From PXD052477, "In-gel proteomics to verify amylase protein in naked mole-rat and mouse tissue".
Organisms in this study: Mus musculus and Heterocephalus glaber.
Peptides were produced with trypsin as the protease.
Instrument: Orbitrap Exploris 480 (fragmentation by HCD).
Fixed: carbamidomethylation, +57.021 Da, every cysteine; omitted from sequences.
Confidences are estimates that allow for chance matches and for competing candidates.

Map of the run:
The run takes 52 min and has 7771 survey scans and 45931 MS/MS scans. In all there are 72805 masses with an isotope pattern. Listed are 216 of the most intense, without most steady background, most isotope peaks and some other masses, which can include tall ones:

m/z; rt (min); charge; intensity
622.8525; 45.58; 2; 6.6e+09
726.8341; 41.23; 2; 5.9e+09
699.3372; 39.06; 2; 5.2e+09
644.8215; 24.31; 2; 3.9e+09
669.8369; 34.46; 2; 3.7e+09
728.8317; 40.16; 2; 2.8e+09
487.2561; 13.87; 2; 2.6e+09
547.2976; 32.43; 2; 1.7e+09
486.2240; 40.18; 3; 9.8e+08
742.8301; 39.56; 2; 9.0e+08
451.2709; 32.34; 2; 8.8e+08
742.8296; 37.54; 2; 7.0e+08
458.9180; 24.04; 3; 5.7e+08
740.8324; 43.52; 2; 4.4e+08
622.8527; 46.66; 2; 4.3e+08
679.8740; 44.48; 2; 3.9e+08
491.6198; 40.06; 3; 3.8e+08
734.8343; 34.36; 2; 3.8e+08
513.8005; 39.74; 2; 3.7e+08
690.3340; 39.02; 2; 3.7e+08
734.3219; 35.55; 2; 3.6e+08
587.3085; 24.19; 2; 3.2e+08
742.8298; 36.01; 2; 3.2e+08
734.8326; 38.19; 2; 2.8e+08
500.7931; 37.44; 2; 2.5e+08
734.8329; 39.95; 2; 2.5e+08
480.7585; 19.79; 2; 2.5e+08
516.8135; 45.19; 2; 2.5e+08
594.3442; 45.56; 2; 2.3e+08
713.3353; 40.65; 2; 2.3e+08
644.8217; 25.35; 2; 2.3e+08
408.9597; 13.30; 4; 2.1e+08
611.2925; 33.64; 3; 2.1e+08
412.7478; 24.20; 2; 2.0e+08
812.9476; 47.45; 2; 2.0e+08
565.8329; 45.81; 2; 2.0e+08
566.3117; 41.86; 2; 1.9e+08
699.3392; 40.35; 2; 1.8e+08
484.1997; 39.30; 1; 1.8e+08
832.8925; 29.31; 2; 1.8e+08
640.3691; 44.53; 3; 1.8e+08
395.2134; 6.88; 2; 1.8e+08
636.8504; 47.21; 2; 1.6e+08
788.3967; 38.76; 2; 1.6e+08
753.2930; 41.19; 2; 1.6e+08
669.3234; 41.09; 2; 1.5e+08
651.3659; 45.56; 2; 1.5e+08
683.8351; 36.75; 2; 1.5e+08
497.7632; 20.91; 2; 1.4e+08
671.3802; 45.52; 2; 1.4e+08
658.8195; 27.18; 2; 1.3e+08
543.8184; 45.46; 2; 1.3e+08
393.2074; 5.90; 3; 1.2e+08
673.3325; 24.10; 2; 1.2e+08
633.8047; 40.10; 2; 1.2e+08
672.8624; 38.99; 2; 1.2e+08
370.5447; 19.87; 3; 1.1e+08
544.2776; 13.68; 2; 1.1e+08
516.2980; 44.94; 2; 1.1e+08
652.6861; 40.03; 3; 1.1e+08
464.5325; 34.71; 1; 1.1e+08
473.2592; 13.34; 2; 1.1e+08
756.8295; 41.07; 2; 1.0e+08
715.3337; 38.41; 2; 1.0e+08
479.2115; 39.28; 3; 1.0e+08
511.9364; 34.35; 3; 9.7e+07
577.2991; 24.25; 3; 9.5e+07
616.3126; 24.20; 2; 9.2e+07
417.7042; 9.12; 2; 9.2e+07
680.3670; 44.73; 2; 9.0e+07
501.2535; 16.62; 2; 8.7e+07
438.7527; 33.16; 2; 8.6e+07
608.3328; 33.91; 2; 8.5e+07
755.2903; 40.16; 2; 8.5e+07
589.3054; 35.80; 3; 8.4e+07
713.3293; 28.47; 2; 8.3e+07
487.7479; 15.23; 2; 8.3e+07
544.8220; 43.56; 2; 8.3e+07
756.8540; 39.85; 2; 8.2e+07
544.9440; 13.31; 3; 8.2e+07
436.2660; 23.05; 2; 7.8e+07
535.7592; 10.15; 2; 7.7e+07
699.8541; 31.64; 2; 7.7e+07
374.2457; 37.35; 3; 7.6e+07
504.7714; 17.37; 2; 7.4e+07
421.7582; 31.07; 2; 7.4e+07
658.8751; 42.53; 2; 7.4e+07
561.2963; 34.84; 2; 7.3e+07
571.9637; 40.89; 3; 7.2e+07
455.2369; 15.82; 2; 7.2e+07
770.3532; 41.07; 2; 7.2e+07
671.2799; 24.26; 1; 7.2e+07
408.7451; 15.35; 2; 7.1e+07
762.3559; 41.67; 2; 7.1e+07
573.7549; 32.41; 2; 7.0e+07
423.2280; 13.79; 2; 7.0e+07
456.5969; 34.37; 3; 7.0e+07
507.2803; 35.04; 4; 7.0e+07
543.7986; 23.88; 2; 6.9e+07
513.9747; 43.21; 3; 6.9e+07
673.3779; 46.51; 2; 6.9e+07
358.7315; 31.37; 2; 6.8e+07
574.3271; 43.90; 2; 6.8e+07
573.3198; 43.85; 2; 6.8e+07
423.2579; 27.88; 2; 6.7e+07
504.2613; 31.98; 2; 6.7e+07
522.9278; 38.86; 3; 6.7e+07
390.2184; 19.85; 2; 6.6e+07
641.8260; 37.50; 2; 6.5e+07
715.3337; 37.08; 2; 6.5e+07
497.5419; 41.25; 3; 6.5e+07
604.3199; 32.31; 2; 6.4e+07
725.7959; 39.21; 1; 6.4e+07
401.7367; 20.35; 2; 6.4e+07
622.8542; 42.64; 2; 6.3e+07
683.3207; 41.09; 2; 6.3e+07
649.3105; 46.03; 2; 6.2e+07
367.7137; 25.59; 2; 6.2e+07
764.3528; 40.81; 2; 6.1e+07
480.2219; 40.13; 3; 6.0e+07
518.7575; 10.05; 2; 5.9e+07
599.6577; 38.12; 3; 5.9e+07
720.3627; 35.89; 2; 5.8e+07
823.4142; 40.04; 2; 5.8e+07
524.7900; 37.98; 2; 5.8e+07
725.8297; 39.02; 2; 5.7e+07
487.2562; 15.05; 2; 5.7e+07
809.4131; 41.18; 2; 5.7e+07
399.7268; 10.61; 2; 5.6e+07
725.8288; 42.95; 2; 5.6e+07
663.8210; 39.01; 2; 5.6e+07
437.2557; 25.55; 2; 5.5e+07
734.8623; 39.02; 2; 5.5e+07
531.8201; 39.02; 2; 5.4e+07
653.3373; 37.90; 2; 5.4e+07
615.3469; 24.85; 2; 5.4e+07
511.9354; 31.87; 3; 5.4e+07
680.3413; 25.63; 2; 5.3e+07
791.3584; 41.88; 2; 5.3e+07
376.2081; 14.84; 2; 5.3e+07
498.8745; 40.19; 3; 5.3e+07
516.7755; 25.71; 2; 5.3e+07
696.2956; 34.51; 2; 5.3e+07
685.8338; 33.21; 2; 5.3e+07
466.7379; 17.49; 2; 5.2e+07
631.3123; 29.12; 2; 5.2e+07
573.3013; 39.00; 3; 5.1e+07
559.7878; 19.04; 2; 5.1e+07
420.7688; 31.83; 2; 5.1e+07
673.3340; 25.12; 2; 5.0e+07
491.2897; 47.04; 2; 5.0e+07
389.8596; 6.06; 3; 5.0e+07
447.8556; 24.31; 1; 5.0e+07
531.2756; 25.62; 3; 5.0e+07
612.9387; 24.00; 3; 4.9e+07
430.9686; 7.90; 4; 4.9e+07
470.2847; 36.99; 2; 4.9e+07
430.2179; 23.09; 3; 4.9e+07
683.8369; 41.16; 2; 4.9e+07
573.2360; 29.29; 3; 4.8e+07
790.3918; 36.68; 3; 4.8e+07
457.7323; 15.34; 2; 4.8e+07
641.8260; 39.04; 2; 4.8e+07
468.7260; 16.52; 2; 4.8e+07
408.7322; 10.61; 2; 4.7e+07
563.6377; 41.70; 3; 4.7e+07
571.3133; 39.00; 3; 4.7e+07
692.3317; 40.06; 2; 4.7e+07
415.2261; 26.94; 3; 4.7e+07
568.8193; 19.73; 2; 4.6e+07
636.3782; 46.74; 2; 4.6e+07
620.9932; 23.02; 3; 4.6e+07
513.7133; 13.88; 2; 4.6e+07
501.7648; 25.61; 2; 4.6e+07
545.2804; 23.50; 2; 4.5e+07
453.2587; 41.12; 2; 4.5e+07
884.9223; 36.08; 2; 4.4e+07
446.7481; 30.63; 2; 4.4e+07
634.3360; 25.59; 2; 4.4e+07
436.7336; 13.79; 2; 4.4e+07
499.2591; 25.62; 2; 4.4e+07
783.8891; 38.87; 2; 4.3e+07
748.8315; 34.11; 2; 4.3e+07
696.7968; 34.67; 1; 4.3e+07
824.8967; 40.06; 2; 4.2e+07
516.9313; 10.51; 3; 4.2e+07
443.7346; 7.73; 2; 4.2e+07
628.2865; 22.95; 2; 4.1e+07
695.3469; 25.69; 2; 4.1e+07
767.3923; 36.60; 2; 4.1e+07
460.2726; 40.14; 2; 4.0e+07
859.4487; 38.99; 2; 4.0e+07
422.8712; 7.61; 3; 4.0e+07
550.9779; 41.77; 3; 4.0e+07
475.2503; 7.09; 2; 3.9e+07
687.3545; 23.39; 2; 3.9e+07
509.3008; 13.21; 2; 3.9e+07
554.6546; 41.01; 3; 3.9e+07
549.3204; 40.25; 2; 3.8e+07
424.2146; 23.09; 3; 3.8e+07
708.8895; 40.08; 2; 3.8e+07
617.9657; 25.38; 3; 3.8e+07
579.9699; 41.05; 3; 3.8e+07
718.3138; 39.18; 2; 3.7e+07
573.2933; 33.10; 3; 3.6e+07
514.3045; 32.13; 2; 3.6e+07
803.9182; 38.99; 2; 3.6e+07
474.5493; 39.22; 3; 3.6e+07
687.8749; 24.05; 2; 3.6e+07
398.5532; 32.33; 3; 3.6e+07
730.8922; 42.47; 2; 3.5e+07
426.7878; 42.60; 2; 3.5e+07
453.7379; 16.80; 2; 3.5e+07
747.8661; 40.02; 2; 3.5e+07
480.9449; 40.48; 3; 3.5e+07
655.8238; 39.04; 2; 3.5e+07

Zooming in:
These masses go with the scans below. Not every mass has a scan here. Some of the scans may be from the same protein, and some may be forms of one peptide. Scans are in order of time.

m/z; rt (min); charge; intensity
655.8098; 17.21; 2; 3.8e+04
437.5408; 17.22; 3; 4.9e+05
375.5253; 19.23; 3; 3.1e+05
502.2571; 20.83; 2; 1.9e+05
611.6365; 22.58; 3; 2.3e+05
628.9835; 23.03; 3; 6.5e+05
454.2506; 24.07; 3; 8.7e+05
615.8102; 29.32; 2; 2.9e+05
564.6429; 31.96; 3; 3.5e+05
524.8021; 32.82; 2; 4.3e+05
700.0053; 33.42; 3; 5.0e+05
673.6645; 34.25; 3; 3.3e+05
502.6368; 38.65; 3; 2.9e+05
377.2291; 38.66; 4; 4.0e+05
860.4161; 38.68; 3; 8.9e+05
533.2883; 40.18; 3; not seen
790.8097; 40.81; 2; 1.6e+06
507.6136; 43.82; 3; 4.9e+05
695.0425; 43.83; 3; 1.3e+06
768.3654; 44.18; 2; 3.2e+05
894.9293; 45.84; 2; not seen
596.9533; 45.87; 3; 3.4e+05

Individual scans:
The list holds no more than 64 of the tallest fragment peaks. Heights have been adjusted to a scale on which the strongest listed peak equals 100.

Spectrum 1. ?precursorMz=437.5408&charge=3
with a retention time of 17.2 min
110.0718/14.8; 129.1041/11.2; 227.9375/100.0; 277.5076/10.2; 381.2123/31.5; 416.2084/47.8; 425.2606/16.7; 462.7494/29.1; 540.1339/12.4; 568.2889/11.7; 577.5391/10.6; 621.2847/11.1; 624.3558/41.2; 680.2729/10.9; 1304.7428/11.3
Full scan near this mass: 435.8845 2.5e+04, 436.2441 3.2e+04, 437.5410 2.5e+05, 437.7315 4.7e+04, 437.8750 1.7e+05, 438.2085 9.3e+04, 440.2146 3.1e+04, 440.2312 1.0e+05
Interpretation: (-17.03)-QGAM(+15.99)YHAQHLR, 0.90
Protein: Tensin-1 (Tns1, A0AAX6RPT0, Heterocephalus glaber)
Annotated peaks:
110.0718/14.8 imm. H; 129.1041/11.2 n/a; 227.9375/100.0 n/a; 277.5076/10.2 n/a; 381.2123/31.5 y6^2; 416.2084/47.8 parent-CH4SO^3; 425.2606/16.7 y3; 462.7494/29.1 y7^2; 540.1339/12.4 n/a; 568.2889/11.7 n/a; 577.5391/10.6 n/a; 621.2847/11.1 n/a; 624.3558/41.2 y5; 680.2729/10.9 n/a; 1304.7428/11.3 n/a

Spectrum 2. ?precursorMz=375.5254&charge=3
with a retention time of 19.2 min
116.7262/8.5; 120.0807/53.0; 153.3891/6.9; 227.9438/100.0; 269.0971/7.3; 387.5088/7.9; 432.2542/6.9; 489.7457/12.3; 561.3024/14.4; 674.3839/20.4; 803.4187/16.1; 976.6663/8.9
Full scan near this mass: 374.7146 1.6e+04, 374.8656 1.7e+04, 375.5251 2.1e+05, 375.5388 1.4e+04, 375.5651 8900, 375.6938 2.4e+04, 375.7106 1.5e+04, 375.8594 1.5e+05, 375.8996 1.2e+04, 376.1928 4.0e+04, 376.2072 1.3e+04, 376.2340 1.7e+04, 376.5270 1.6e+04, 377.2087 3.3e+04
Interpretation: FSSELEREK, 0.99
Protein: Switch-associated protein 70 (Swap70, G5BRL1, Heterocephalus glaber)
Annotated peaks:
116.7262/8.5 n/a; 120.0807/53.0 imm. F; 153.3891/6.9 n/a; 227.9438/100.0 n/a; 269.0971/7.3 n/a; 387.5088/7.9 n/a; 432.2542/6.9 y3; 489.7457/12.3 n/a; 561.3024/14.4 y4; 674.3839/20.4 y5; 803.4187/16.1 y6; 976.6663/8.9 n/a

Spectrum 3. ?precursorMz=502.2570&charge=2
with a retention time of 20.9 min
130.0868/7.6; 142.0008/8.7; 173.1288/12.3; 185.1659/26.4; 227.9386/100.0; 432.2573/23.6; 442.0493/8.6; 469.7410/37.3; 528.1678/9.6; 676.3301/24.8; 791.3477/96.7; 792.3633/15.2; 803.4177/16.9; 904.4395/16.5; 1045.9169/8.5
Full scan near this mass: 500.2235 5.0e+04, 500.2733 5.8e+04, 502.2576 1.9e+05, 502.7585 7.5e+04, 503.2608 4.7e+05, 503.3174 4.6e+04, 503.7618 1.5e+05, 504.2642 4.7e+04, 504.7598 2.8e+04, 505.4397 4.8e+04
Interpretation: VLDEDSAVR, 0.99
Protein: Phosphorylated adapter RNA export protein (Phax, A0AAX6TMC4, Heterocephalus glaber)
Annotated peaks:
130.0868/7.6 n/a; 142.0008/8.7 n/a; 173.1288/12.3 n/a; 185.1659/26.4 a2; 227.9386/100.0 n/a; 432.2573/23.6 y4; 442.0493/8.6 n/a; 469.7410/37.3 n/a; 528.1678/9.6 n/a; 676.3301/24.8 y6; 791.3477/96.7 y7; 792.3633/15.2 n/a; 803.4177/16.9 n/a; 904.4395/16.5 y8; 1045.9169/8.5 n/a

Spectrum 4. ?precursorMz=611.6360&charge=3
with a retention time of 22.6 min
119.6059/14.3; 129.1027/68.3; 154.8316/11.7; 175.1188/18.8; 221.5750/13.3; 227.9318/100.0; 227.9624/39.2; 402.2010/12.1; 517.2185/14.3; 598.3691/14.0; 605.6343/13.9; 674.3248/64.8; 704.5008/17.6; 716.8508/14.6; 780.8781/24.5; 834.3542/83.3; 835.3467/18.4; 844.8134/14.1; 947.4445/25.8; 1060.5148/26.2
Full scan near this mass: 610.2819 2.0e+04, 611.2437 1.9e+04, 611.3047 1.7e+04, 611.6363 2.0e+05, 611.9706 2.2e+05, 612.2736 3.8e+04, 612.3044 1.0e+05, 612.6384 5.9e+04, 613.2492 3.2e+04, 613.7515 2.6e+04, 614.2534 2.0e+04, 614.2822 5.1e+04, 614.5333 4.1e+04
Interpretation: SGKEDGAKLLCGGGAAADR, 0.90
Protein: aldehyde dehydrogenase (NAD(+)) (Aldh2, G5AKU7, Heterocephalus glaber)
Annotated peaks:
119.6059/14.3 n/a; 129.1027/68.3 n/a; 154.8316/11.7 n/a; 175.1188/18.8 y1; 221.5750/13.3 n/a; 227.9318/100.0 n/a; 227.9624/39.2 n/a; 402.2010/12.1 b4; 517.2185/14.3 b5; 598.3691/14.0 n/a; 605.6343/13.9 parent-H2O^3; 674.3248/64.8 y8; 704.5008/17.6 n/a; 716.8508/14.6 n/a; 780.8781/24.5 y16^2; 834.3542/83.3 y9; 835.3467/18.4 n/a; 844.8134/14.1 n/a; 947.4445/25.8 y10; 1060.5148/26.2 y11

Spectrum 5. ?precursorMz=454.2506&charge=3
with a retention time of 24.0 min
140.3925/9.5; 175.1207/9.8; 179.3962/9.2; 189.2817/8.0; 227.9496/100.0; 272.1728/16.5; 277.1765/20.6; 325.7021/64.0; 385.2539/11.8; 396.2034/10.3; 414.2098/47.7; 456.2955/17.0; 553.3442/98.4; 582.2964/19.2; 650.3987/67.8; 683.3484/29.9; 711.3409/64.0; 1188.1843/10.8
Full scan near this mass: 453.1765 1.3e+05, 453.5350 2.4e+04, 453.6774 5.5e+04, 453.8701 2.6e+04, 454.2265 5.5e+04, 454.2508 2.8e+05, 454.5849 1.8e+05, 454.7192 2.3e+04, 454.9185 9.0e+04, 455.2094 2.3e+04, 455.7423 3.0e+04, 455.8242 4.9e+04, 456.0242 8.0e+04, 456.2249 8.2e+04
Interpretation: ERQPAEPPAPLR, 0.99
Protein: Tensin-1 (Tns1, A0AAX6RPT0, Heterocephalus glaber)
Annotated peaks:
140.3925/9.5 n/a; 175.1207/9.8 y1; 179.3962/9.2 n/a; 189.2817/8.0 n/a; 227.9496/100.0 n/a; 272.1728/16.5 n/a; 277.1765/20.6 y5^2; 325.7021/64.0 y6^2; 385.2539/11.8 y3; 396.2034/10.3 b3-H2O; 414.2098/47.7 b3; 456.2955/17.0 y4; 553.3442/98.4 y5; 582.2964/19.2 b5; 650.3987/67.8 y6; 683.3484/29.9 a6; 711.3409/64.0 b6; 1188.1843/10.8 n/a

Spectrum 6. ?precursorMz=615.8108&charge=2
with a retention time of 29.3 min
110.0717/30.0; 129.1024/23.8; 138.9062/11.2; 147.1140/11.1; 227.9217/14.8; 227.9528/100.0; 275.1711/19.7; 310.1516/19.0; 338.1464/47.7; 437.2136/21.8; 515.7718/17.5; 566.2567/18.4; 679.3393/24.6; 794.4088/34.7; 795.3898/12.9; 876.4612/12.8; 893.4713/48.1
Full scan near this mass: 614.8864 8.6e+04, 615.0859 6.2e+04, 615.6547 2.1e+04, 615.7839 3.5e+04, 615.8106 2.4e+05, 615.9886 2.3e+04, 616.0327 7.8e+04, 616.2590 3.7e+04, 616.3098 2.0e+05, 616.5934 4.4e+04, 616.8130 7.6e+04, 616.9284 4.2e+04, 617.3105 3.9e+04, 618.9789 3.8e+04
Interpretation: (+42.01)-ASHVELYNGAK, 0.99
Protein: aldose reductase (AKR1B1, A0A0P6JIV5, Heterocephalus glaber)
Annotated peaks:
110.0717/30.0 imm. H; 129.1024/23.8 y1-H2O; 138.9062/11.2 n/a; 147.1140/11.1 y1; 227.9217/14.8 n/a; 227.9528/100.0 n/a; 275.1711/19.7 y3; 310.1516/19.0 a3; 338.1464/47.7 b3; 437.2136/21.8 b4; 515.7718/17.5 y9^2; 566.2567/18.4 b5; 679.3393/24.6 b6; 794.4088/34.7 y7; 795.3898/12.9 n/a; 876.4612/12.8 n/a; 893.4713/48.1 y8

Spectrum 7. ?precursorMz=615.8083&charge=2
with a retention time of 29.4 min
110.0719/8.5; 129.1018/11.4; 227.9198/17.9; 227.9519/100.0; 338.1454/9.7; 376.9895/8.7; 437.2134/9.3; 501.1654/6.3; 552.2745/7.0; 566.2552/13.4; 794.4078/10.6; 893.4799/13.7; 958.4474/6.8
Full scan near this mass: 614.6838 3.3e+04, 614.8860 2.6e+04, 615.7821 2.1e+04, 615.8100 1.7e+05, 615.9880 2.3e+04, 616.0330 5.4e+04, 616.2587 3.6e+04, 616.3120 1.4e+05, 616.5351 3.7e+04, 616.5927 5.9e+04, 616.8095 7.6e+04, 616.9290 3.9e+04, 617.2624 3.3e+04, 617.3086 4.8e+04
Same precursor as scan 6 and at about the same time. The peaks in common include that scan's b3, b4, b5, y7 and y8.
Interpretation: (+42.01)-ASHVELYNGAK, 0.90
Protein: aldose reductase (AKR1B1, A0A0P6JIV5, Heterocephalus glaber)
Annotated peaks:
110.0719/8.5 imm. H; 129.1018/11.4 y1-H2O; 227.9198/17.9 n/a; 227.9519/100.0 n/a; 338.1454/9.7 b3; 376.9895/8.7 n/a; 437.2134/9.3 b4; 501.1654/6.3 n/a; 552.2745/7.0 y5; 566.2552/13.4 b5; 794.4078/10.6 y7; 893.4799/13.7 y8; 958.4474/6.8 n/a

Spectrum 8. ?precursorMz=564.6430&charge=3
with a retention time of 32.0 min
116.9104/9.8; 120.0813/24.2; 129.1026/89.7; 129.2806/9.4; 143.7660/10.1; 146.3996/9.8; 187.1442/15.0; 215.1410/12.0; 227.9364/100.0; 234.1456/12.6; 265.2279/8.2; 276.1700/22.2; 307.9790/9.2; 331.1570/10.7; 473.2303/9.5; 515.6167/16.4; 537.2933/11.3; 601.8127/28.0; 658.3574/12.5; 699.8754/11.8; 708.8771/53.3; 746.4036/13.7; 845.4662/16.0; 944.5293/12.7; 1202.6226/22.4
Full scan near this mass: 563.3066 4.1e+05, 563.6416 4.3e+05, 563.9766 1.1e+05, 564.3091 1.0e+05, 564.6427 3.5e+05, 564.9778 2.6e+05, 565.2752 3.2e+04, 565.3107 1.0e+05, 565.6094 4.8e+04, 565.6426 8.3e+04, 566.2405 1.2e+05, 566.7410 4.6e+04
Interpretation: FKTIEEVVGRANNSK, 0.99
Protein: aldehyde dehydrogenase (NAD(+)) (Aldh2, G5AKU7, Heterocephalus glaber)
Annotated peaks:
116.9104/9.8 n/a; 120.0813/24.2 imm. F; 129.1026/89.7 y1-H2O; 129.2806/9.4 n/a; 143.7660/10.1 n/a; 146.3996/9.8 n/a; 187.1442/15.0 internal TI-CO; 215.1410/12.0 internal TI; 227.9364/100.0 n/a; 234.1456/12.6 y2; 265.2279/8.2 n/a; 276.1700/22.2 b2; 307.9790/9.2 n/a; 331.1570/10.7 y3-NH3; 473.2303/9.5 internal TIEE; 515.6167/16.4 n/a; 537.2933/11.3 y10^2; 601.8127/28.0 y11^2; 658.3574/12.5 y12^2; 699.8754/11.8 y13-H2O^2; 708.8771/53.3 y13^2; 746.4036/13.7 y7; 845.4662/16.0 y8; 944.5293/12.7 y9; 1202.6226/22.4 y11

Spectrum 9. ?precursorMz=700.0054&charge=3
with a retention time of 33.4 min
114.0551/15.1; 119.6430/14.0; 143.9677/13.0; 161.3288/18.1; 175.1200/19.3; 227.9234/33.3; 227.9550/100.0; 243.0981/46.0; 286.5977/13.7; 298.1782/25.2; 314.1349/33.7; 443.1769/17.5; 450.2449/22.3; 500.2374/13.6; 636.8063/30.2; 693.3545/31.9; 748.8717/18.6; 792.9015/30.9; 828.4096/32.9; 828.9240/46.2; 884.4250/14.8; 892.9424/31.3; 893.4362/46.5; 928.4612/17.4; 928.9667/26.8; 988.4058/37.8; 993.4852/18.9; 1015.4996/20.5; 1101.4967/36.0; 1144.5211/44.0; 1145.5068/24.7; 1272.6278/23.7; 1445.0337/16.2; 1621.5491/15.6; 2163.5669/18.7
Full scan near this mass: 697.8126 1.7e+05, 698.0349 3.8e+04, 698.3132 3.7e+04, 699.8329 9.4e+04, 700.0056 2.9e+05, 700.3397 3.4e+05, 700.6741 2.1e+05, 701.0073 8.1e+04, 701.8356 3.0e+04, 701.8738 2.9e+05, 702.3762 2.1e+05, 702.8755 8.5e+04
Interpretation: (+42.01)-AEAEAAQLKEEGNQHFQR, 0.99
Protein: Protein unc-45 homolog B (UNC45B, A0A0P6JFN9, Heterocephalus glaber)
Annotated peaks:
114.0551/15.1 b1; 119.6430/14.0 n/a; 143.9677/13.0 n/a; 161.3288/18.1 n/a; 175.1200/19.3 y1; 227.9234/33.3 n/a; 227.9550/100.0 n/a; 243.0981/46.0 b2; 286.5977/13.7 n/a; 298.1782/25.2 n/a; 314.1349/33.7 b3; 443.1769/17.5 b4; 450.2449/22.3 y3; 500.2374/13.6 n/a; 636.8063/30.2 y10^2; 693.3545/31.9 y11^2; 748.8717/18.6 y12-NH3^2; 792.9015/30.9 y13^2; 828.4096/32.9 y14^2; 828.9240/46.2 n/a; 884.4250/14.8 y15-NH3^2; 892.9424/31.3 y15^2; 893.4362/46.5 y15^2+i; 928.4612/17.4 y16^2; 928.9667/26.8 y16^2+i; 988.4058/37.8 n/a; 993.4852/18.9 n/a; 1015.4996/20.5 n/a; 1101.4967/36.0 n/a; 1144.5211/44.0 y9; 1145.5068/24.7 n/a; 1272.6278/23.7 y10; 1445.0337/16.2 n/a; 1621.5491/15.6 n/a; 2163.5669/18.7 n/a

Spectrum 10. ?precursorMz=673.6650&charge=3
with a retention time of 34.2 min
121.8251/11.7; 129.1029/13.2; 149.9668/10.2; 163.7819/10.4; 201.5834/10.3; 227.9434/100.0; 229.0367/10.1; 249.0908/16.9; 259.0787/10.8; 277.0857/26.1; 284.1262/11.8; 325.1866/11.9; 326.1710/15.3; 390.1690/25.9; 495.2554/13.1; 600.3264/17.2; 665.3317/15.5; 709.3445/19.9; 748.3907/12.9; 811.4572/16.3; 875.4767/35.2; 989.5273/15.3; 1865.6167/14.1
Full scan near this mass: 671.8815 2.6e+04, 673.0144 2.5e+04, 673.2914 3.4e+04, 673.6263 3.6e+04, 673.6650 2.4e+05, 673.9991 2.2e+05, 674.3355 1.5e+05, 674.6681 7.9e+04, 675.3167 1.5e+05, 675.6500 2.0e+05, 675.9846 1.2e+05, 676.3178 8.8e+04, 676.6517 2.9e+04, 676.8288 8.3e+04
Interpretation: M(+15.99)EIATEEPLNPIKQDM(+15.99)K, 0.90
Protein: inorganic diphosphatase (PPA2, A0A0P6J0N1, Heterocephalus glaber)
Annotated peaks:
121.8251/11.7 n/a; 129.1029/13.2 y1-H2O; 149.9668/10.2 n/a; 163.7819/10.4 n/a; 201.5834/10.3 n/a; 227.9434/100.0 n/a; 229.0367/10.1 n/a; 249.0908/16.9 a2; 259.0787/10.8 b2-H2O; 277.0857/26.1 b2; 284.1262/11.8 n/a; 325.1866/11.9 internal PLN; 326.1710/15.3 b3-CH4SO; 390.1690/25.9 b3; 495.2554/13.1 y8^2; 600.3264/17.2 y10^2; 665.3317/15.5 y5; 709.3445/19.9 n/a; 748.3907/12.9 n/a; 811.4572/16.3 n/a; 875.4767/35.2 y7; 989.5273/15.3 y8; 1865.6167/14.1 n/a

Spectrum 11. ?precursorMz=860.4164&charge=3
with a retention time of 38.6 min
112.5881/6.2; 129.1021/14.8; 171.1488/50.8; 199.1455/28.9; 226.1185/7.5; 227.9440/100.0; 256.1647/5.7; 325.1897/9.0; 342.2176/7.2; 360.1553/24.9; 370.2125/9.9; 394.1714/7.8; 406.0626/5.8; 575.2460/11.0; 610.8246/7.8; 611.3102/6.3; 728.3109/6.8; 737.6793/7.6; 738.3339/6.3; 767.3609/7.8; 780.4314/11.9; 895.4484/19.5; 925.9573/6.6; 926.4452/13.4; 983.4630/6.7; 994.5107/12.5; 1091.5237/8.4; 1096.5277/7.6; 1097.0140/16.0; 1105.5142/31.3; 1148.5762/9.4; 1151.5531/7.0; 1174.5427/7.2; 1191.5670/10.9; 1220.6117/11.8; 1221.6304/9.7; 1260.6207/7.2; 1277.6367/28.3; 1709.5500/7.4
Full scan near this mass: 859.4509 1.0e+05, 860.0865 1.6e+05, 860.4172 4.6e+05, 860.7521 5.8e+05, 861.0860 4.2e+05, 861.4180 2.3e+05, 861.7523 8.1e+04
Interpretation: VVGNPFDSQTEQGPQ(+0.98)VDETQFKK, 0.95
Protein: aldehyde dehydrogenase (NAD(+)) (Aldh2, G5AKU7, Heterocephalus glaber)
Annotated peaks:
112.5881/6.2 n/a; 129.1021/14.8 y1-H2O; 171.1488/50.8 a2; 199.1455/28.9 b2; 226.1185/7.5 n/a; 227.9440/100.0 n/a; 256.1647/5.7 b3; 325.1897/9.0 n/a; 342.2176/7.2 n/a; 360.1553/24.9 internal PFD; 370.2125/9.9 b4; 394.1714/7.8 n/a; 406.0626/5.8 n/a; 575.2460/11.0 internal PFDSQ; 610.8246/7.8 n/a; 611.3102/6.3 n/a; 728.3109/6.8 n/a; 737.6793/7.6 n/a; 738.3339/6.3 n/a; 767.3609/7.8 n/a; 780.4314/11.9 y6; 895.4484/19.5 y7; 925.9573/6.6 y16^2; 926.4452/13.4 b9-H2O; 983.4630/6.7 y17^2; 994.5107/12.5 y8; 1091.5237/8.4 n/a; 1096.5277/7.6 y19-H2O^2; 1097.0140/16.0 y19-NH3^2; 1105.5142/31.3 y19^2; 1148.5762/9.4 n/a; 1151.5531/7.0 n/a; 1174.5427/7.2 b11; 1191.5670/10.9 n/a; 1220.6117/11.8 y10; 1221.6304/9.7 n/a; 1260.6207/7.2 y11-NH3; 1277.6367/28.3 y11; 1709.5500/7.4 n/a

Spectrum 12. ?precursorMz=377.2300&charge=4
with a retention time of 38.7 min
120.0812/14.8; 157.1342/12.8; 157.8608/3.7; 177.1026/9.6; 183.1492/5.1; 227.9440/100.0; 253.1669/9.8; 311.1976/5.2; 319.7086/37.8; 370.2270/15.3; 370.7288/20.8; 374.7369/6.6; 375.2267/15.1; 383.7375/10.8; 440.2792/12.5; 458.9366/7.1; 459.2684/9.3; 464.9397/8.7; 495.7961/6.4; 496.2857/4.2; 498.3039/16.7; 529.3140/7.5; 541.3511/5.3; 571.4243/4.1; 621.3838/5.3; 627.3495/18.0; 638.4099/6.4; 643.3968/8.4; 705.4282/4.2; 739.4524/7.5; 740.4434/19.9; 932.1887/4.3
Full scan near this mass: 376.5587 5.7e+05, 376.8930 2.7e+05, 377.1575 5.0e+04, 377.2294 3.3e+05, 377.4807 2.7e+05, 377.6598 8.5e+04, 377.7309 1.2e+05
Interpretation: IRIDELQPLRPR, 0.99
Protein: Neutral alpha-glucosidase AB (Ganab, A0AAX6QIE4, Heterocephalus glaber)
Annotated peaks:
120.0812/14.8 n/a; 157.1342/12.8 n/a; 157.8608/3.7 n/a; 177.1026/9.6 n/a; 183.1492/5.1 n/a; 227.9440/100.0 n/a; 253.1669/9.8 b2-NH3; 311.1976/5.2 y5-NH3^2; 319.7086/37.8 y5^2; 370.2270/15.3 n/a; 370.7288/20.8 n/a; 374.7369/6.6 n/a; 375.2267/15.1 y6-NH3^2; 383.7375/10.8 y6^2; 440.2792/12.5 y7^2; 458.9366/7.1 n/a; 459.2684/9.3 n/a; 464.9397/8.7 y11^3; 495.7961/6.4 y8-H2O^2; 496.2857/4.2 y8-NH3^2; 498.3039/16.7 b4; 529.3140/7.5 n/a; 541.3511/5.3 y4; 571.4243/4.1 n/a; 621.3838/5.3 y5-NH3; 627.3495/18.0 b5; 638.4099/6.4 y5; 643.3968/8.4 n/a; 705.4282/4.2 n/a; 739.4524/7.5 n/a; 740.4434/19.9 n/a; 932.1887/4.3 n/a

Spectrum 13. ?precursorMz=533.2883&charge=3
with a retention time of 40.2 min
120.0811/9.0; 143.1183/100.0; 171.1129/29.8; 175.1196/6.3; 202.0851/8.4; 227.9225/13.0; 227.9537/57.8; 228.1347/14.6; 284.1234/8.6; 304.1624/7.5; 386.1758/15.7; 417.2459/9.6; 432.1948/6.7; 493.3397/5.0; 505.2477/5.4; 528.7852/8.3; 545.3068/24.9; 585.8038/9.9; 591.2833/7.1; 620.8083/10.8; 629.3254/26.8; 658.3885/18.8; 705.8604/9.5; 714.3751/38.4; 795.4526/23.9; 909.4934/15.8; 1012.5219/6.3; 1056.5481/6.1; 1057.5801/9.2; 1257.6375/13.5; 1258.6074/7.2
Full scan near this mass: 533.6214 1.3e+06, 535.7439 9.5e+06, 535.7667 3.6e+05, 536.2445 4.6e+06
Interpretation: AVGISNFNHLQIER, 0.99
Protein: aldose reductase (AKR1B1, A0A0P6JIV5, Heterocephalus glaber)
Annotated peaks:
120.0811/9.0 imm. F; 143.1183/100.0 a2; 171.1129/29.8 b2; 175.1196/6.3 y1; 202.0851/8.4 n/a; 227.9225/13.0 n/a; 227.9537/57.8 n/a; 228.1347/14.6 b3; 284.1234/8.6 n/a; 304.1624/7.5 y2; 386.1758/15.7 n/a; 417.2459/9.6 y3; 432.1948/6.7 n/a; 493.3397/5.0 n/a; 505.2477/5.4 n/a; 528.7852/8.3 y8^2; 545.3068/24.9 y4; 585.8038/9.9 y9^2; 591.2833/7.1 n/a; 620.8083/10.8 y10-NH3^2; 629.3254/26.8 y10^2; 658.3885/18.8 y5; 705.8604/9.5 y12-NH3^2; 714.3751/38.4 y12^2; 795.4526/23.9 y6; 909.4934/15.8 y7; 1012.5219/6.3 n/a; 1056.5481/6.1 y8; 1057.5801/9.2 n/a; 1257.6375/13.5 y10; 1258.6074/7.2 n/a

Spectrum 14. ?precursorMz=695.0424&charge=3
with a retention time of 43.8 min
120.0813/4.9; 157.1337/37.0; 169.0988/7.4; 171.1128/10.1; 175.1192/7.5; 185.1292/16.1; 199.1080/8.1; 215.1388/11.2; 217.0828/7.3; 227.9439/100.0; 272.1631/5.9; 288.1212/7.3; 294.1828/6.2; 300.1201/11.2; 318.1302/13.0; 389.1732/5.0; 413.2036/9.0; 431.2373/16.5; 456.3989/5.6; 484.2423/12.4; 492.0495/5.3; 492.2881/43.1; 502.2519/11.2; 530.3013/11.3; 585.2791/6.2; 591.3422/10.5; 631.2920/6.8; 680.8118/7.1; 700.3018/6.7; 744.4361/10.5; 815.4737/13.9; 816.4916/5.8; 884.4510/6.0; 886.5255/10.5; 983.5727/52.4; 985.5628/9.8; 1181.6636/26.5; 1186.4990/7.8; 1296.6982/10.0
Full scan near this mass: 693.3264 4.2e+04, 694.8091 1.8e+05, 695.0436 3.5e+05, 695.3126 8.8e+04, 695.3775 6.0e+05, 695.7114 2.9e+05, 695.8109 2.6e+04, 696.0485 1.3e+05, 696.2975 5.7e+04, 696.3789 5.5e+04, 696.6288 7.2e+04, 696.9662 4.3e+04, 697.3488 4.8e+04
Interpretation: AISETLTADPTPAATIVHFK, 0.99
Protein: Tensin-1 (Tns1, A0AAX6RPT0, Heterocephalus glaber)
Annotated peaks:
120.0813/4.9 imm. F; 157.1337/37.0 a2; 169.0988/7.4 internal PA; 171.1128/10.1 internal PT-CO; 175.1192/7.5 n/a; 185.1292/16.1 b2; 199.1080/8.1 internal PT; 215.1388/11.2 internal TL; 217.0828/7.3 internal SE; 227.9439/100.0 n/a; 272.1631/5.9 b3; 288.1212/7.3 internal TAD; 294.1828/6.2 y2; 300.1201/11.2 internal SET-H2O; 318.1302/13.0 internal SET; 389.1732/5.0 n/a; 413.2036/9.0 n/a; 431.2373/16.5 y3; 456.3989/5.6 n/a; 484.2423/12.4 b5-H2O; 492.0495/5.3 n/a; 492.2881/43.1 y9^2; 502.2519/11.2 b5; 530.3013/11.3 y4; 585.2791/6.2 n/a; 591.3422/10.5 y11^2; 631.2920/6.8 n/a; 680.8118/7.1 n/a; 700.3018/6.7 n/a; 744.4361/10.5 y6; 815.4737/13.9 y7; 816.4916/5.8 n/a; 884.4510/6.0 b9-H2O; 886.5255/10.5 y8; 983.5727/52.4 y9; 985.5628/9.8 n/a; 1181.6636/26.5 y11; 1186.4990/7.8 n/a; 1296.6982/10.0 y12

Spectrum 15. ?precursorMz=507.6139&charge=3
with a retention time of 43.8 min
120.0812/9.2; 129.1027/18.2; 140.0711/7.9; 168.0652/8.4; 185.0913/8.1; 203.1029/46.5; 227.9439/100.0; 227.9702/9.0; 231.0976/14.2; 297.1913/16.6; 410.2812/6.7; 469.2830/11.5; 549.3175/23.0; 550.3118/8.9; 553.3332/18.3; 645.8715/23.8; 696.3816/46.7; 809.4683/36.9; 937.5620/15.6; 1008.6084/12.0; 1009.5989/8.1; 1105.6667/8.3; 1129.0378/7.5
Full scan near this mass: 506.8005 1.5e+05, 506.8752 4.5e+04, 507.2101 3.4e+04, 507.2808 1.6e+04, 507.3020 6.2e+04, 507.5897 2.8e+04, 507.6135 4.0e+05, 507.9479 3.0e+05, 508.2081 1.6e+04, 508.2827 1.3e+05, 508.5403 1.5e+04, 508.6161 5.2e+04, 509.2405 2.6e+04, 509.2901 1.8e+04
Interpretation: TEGGAPAKLFGFVAR, 0.99
Protein: Tensin-1 (Tns1, A0AAX6RPT0, Heterocephalus glaber)
Annotated peaks:
120.0812/9.2 imm. F; 129.1027/18.2 n/a; 140.0711/7.9 n/a; 168.0652/8.4 n/a; 185.0913/8.1 n/a; 203.1029/46.5 a2; 227.9439/100.0 n/a; 227.9702/9.0 n/a; 231.0976/14.2 b2; 297.1913/16.6 internal PAK; 410.2812/6.7 n/a; 469.2830/11.5 y8^2; 549.3175/23.0 y5; 550.3118/8.9 n/a; 553.3332/18.3 y10^2; 645.8715/23.8 y13^2; 696.3816/46.7 y6; 809.4683/36.9 y7; 937.5620/15.6 y8; 1008.6084/12.0 y9; 1009.5989/8.1 n/a; 1105.6667/8.3 y10; 1129.0378/7.5 n/a

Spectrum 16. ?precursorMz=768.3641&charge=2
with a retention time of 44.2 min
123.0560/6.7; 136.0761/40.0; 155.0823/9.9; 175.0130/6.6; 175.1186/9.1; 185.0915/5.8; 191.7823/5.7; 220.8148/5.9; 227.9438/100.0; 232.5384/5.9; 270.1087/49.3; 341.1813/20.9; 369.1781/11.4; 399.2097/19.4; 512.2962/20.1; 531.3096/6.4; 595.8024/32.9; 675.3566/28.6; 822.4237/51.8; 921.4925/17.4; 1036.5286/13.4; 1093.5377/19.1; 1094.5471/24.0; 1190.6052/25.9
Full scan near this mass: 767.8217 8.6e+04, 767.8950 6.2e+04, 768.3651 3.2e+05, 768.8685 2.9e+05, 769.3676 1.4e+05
Interpretation: unknown

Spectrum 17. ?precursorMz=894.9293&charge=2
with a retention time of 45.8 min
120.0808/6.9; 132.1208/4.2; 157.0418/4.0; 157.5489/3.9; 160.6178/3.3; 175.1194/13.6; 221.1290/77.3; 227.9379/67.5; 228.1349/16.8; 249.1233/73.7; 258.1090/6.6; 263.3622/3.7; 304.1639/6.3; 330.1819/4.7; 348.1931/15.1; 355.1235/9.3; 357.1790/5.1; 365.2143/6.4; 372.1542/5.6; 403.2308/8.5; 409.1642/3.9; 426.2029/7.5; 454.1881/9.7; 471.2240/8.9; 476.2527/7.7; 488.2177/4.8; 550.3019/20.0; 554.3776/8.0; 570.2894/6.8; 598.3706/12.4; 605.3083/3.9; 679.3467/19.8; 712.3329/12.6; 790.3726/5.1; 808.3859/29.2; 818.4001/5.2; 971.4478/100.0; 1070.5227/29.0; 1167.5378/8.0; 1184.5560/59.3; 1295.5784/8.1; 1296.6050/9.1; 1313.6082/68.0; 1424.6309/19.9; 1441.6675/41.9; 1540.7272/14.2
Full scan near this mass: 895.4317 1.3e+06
Interpretation: TFVQENVYEEFVER, 0.99
Protein: aldehyde dehydrogenase (NAD(+)) (Aldh2, G5AKU7, Heterocephalus glaber)
Annotated peaks:
120.0808/6.9 imm. F; 132.1208/4.2 n/a; 157.0418/4.0 n/a; 157.5489/3.9 n/a; 160.6178/3.3 n/a; 175.1194/13.6 y1; 221.1290/77.3 a2; 227.9379/67.5 n/a; 228.1349/16.8 internal VQ; 249.1233/73.7 b2; 258.1090/6.6 internal QE; 263.3622/3.7 n/a; 304.1639/6.3 y2; 330.1819/4.7 b3-H2O; 348.1931/15.1 b3; 355.1235/9.3 n/a; 357.1790/5.1 internal VQE; 365.2143/6.4 n/a; 372.1542/5.6 internal QEN; 403.2308/8.5 y3; 409.1642/3.9 n/a; 426.2029/7.5 n/a; 454.1881/9.7 n/a; 471.2240/8.9 internal VQEN; 476.2527/7.7 b4; 488.2177/4.8 n/a; 550.3019/20.0 y4; 554.3776/8.0 n/a; 570.2894/6.8 n/a; 598.3706/12.4 n/a; 605.3083/3.9 n/a; 679.3467/19.8 y5; 712.3329/12.6 y11-H2O^2; 790.3726/5.1 y6-H2O; 808.3859/29.2 y6; 818.4001/5.2 b7; 971.4478/100.0 y7; 1070.5227/29.0 y8; 1167.5378/8.0 y9-NH3; 1184.5560/59.3 y9; 1295.5784/8.1 y10-H2O; 1296.6050/9.1 n/a; 1313.6082/68.0 y10; 1424.6309/19.9 y11-NH3; 1441.6675/41.9 y11; 1540.7272/14.2 y12

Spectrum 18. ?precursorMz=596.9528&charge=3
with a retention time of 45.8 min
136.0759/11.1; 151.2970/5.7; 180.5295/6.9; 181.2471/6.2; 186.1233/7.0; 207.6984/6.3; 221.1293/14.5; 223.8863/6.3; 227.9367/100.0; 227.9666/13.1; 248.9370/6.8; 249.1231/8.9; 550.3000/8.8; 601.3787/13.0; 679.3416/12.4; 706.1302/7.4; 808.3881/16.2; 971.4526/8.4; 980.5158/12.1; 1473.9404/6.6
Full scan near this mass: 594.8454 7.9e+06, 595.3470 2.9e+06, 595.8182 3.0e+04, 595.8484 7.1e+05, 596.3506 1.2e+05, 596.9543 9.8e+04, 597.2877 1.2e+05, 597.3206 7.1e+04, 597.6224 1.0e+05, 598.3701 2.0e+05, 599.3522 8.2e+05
The same neutral mass as scan 17, in a different charge state and at about the same time. Shared peaks include scan 17's b2, y4, y5, y6 and y7.
Interpretation: TFVQENVYEEFVER, 0.90
Protein: aldehyde dehydrogenase (NAD(+)) (Aldh2, G5AKU7, Heterocephalus glaber)
Annotated peaks:
136.0759/11.1 imm. Y; 151.2970/5.7 n/a; 180.5295/6.9 n/a; 181.2471/6.2 n/a; 186.1233/7.0 n/a; 207.6984/6.3 n/a; 221.1293/14.5 a2; 223.8863/6.3 n/a; 227.9367/100.0 n/a; 227.9666/13.1 n/a; 248.9370/6.8 n/a; 249.1231/8.9 b2; 550.3000/8.8 y4; 601.3787/13.0 n/a; 679.3416/12.4 y5; 706.1302/7.4 n/a; 808.3881/16.2 y6; 971.4526/8.4 y7; 980.5158/12.1 n/a; 1473.9404/6.6 n/a

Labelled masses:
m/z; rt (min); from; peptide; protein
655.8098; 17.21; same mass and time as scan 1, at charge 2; (-17.03)-QGAM(+15.99)YHAQHLR; Tns1
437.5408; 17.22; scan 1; (-17.03)-QGAM(+15.99)YHAQHLR; Tns1
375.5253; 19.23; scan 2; FSSELEREK; Swap70
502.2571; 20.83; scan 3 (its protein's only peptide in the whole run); VLDEDSAVR; Phax (rests on one peptide)
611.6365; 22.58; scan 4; SGKEDGAKLLCGGGAAADR; Aldh2
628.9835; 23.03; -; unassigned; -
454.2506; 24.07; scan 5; ERQPAEPPAPLR; Tns1
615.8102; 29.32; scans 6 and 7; (+42.01)-ASHVELYNGAK; AKR1B1
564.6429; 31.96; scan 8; FKTIEEVVGRANNSK; Aldh2
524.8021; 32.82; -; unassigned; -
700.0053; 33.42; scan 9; (+42.01)-AEAEAAQLKEEGNQHFQR; UNC45B
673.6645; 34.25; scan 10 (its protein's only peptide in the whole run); M(+15.99)EIATEEPLNPIKQDM(+15.99)K; PPA2 (rests on one peptide)
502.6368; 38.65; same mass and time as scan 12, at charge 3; IRIDELQPLRPR; Ganab
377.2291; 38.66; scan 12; IRIDELQPLRPR; Ganab
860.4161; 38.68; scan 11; VVGNPFDSQTEQGPQ(+0.98)VDETQFKK; Aldh2
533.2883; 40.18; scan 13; AVGISNFNHLQIER; AKR1B1
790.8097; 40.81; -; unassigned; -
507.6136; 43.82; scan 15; TEGGAPAKLFGFVAR; Tns1
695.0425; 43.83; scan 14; AISETLTADPTPAATIVHFK; Tns1
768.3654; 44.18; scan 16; unassigned; -
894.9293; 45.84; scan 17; TFVQENVYEEFVER; Aldh2
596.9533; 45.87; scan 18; TFVQENVYEEFVER; Aldh2

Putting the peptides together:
- Scans 1, 5, 14 and 15: 4 peptides of Tensin-1 (Tns1, A0AAX6RPT0, Heterocephalus glaber). These scans cover residues 579-589, 995-1006, 1700-1719 and 1760-1774 of its 1814 residues.
- Scans 4, 8, 11, 17 and 18: 4 peptides of aldehyde dehydrogenase (NAD(+)) (Aldh2, G5AKU7, Heterocephalus glaber). These scans cover residues 329-342, 351-373, 380-398 and 431-445 of its 521 residues.
- Scans 6, 7 and 13: 2 peptides of aldose reductase (AKR1B1, A0A0P6JIV5, Heterocephalus glaber). These scans cover residues 2-12 and 156-169 of its 316 residues.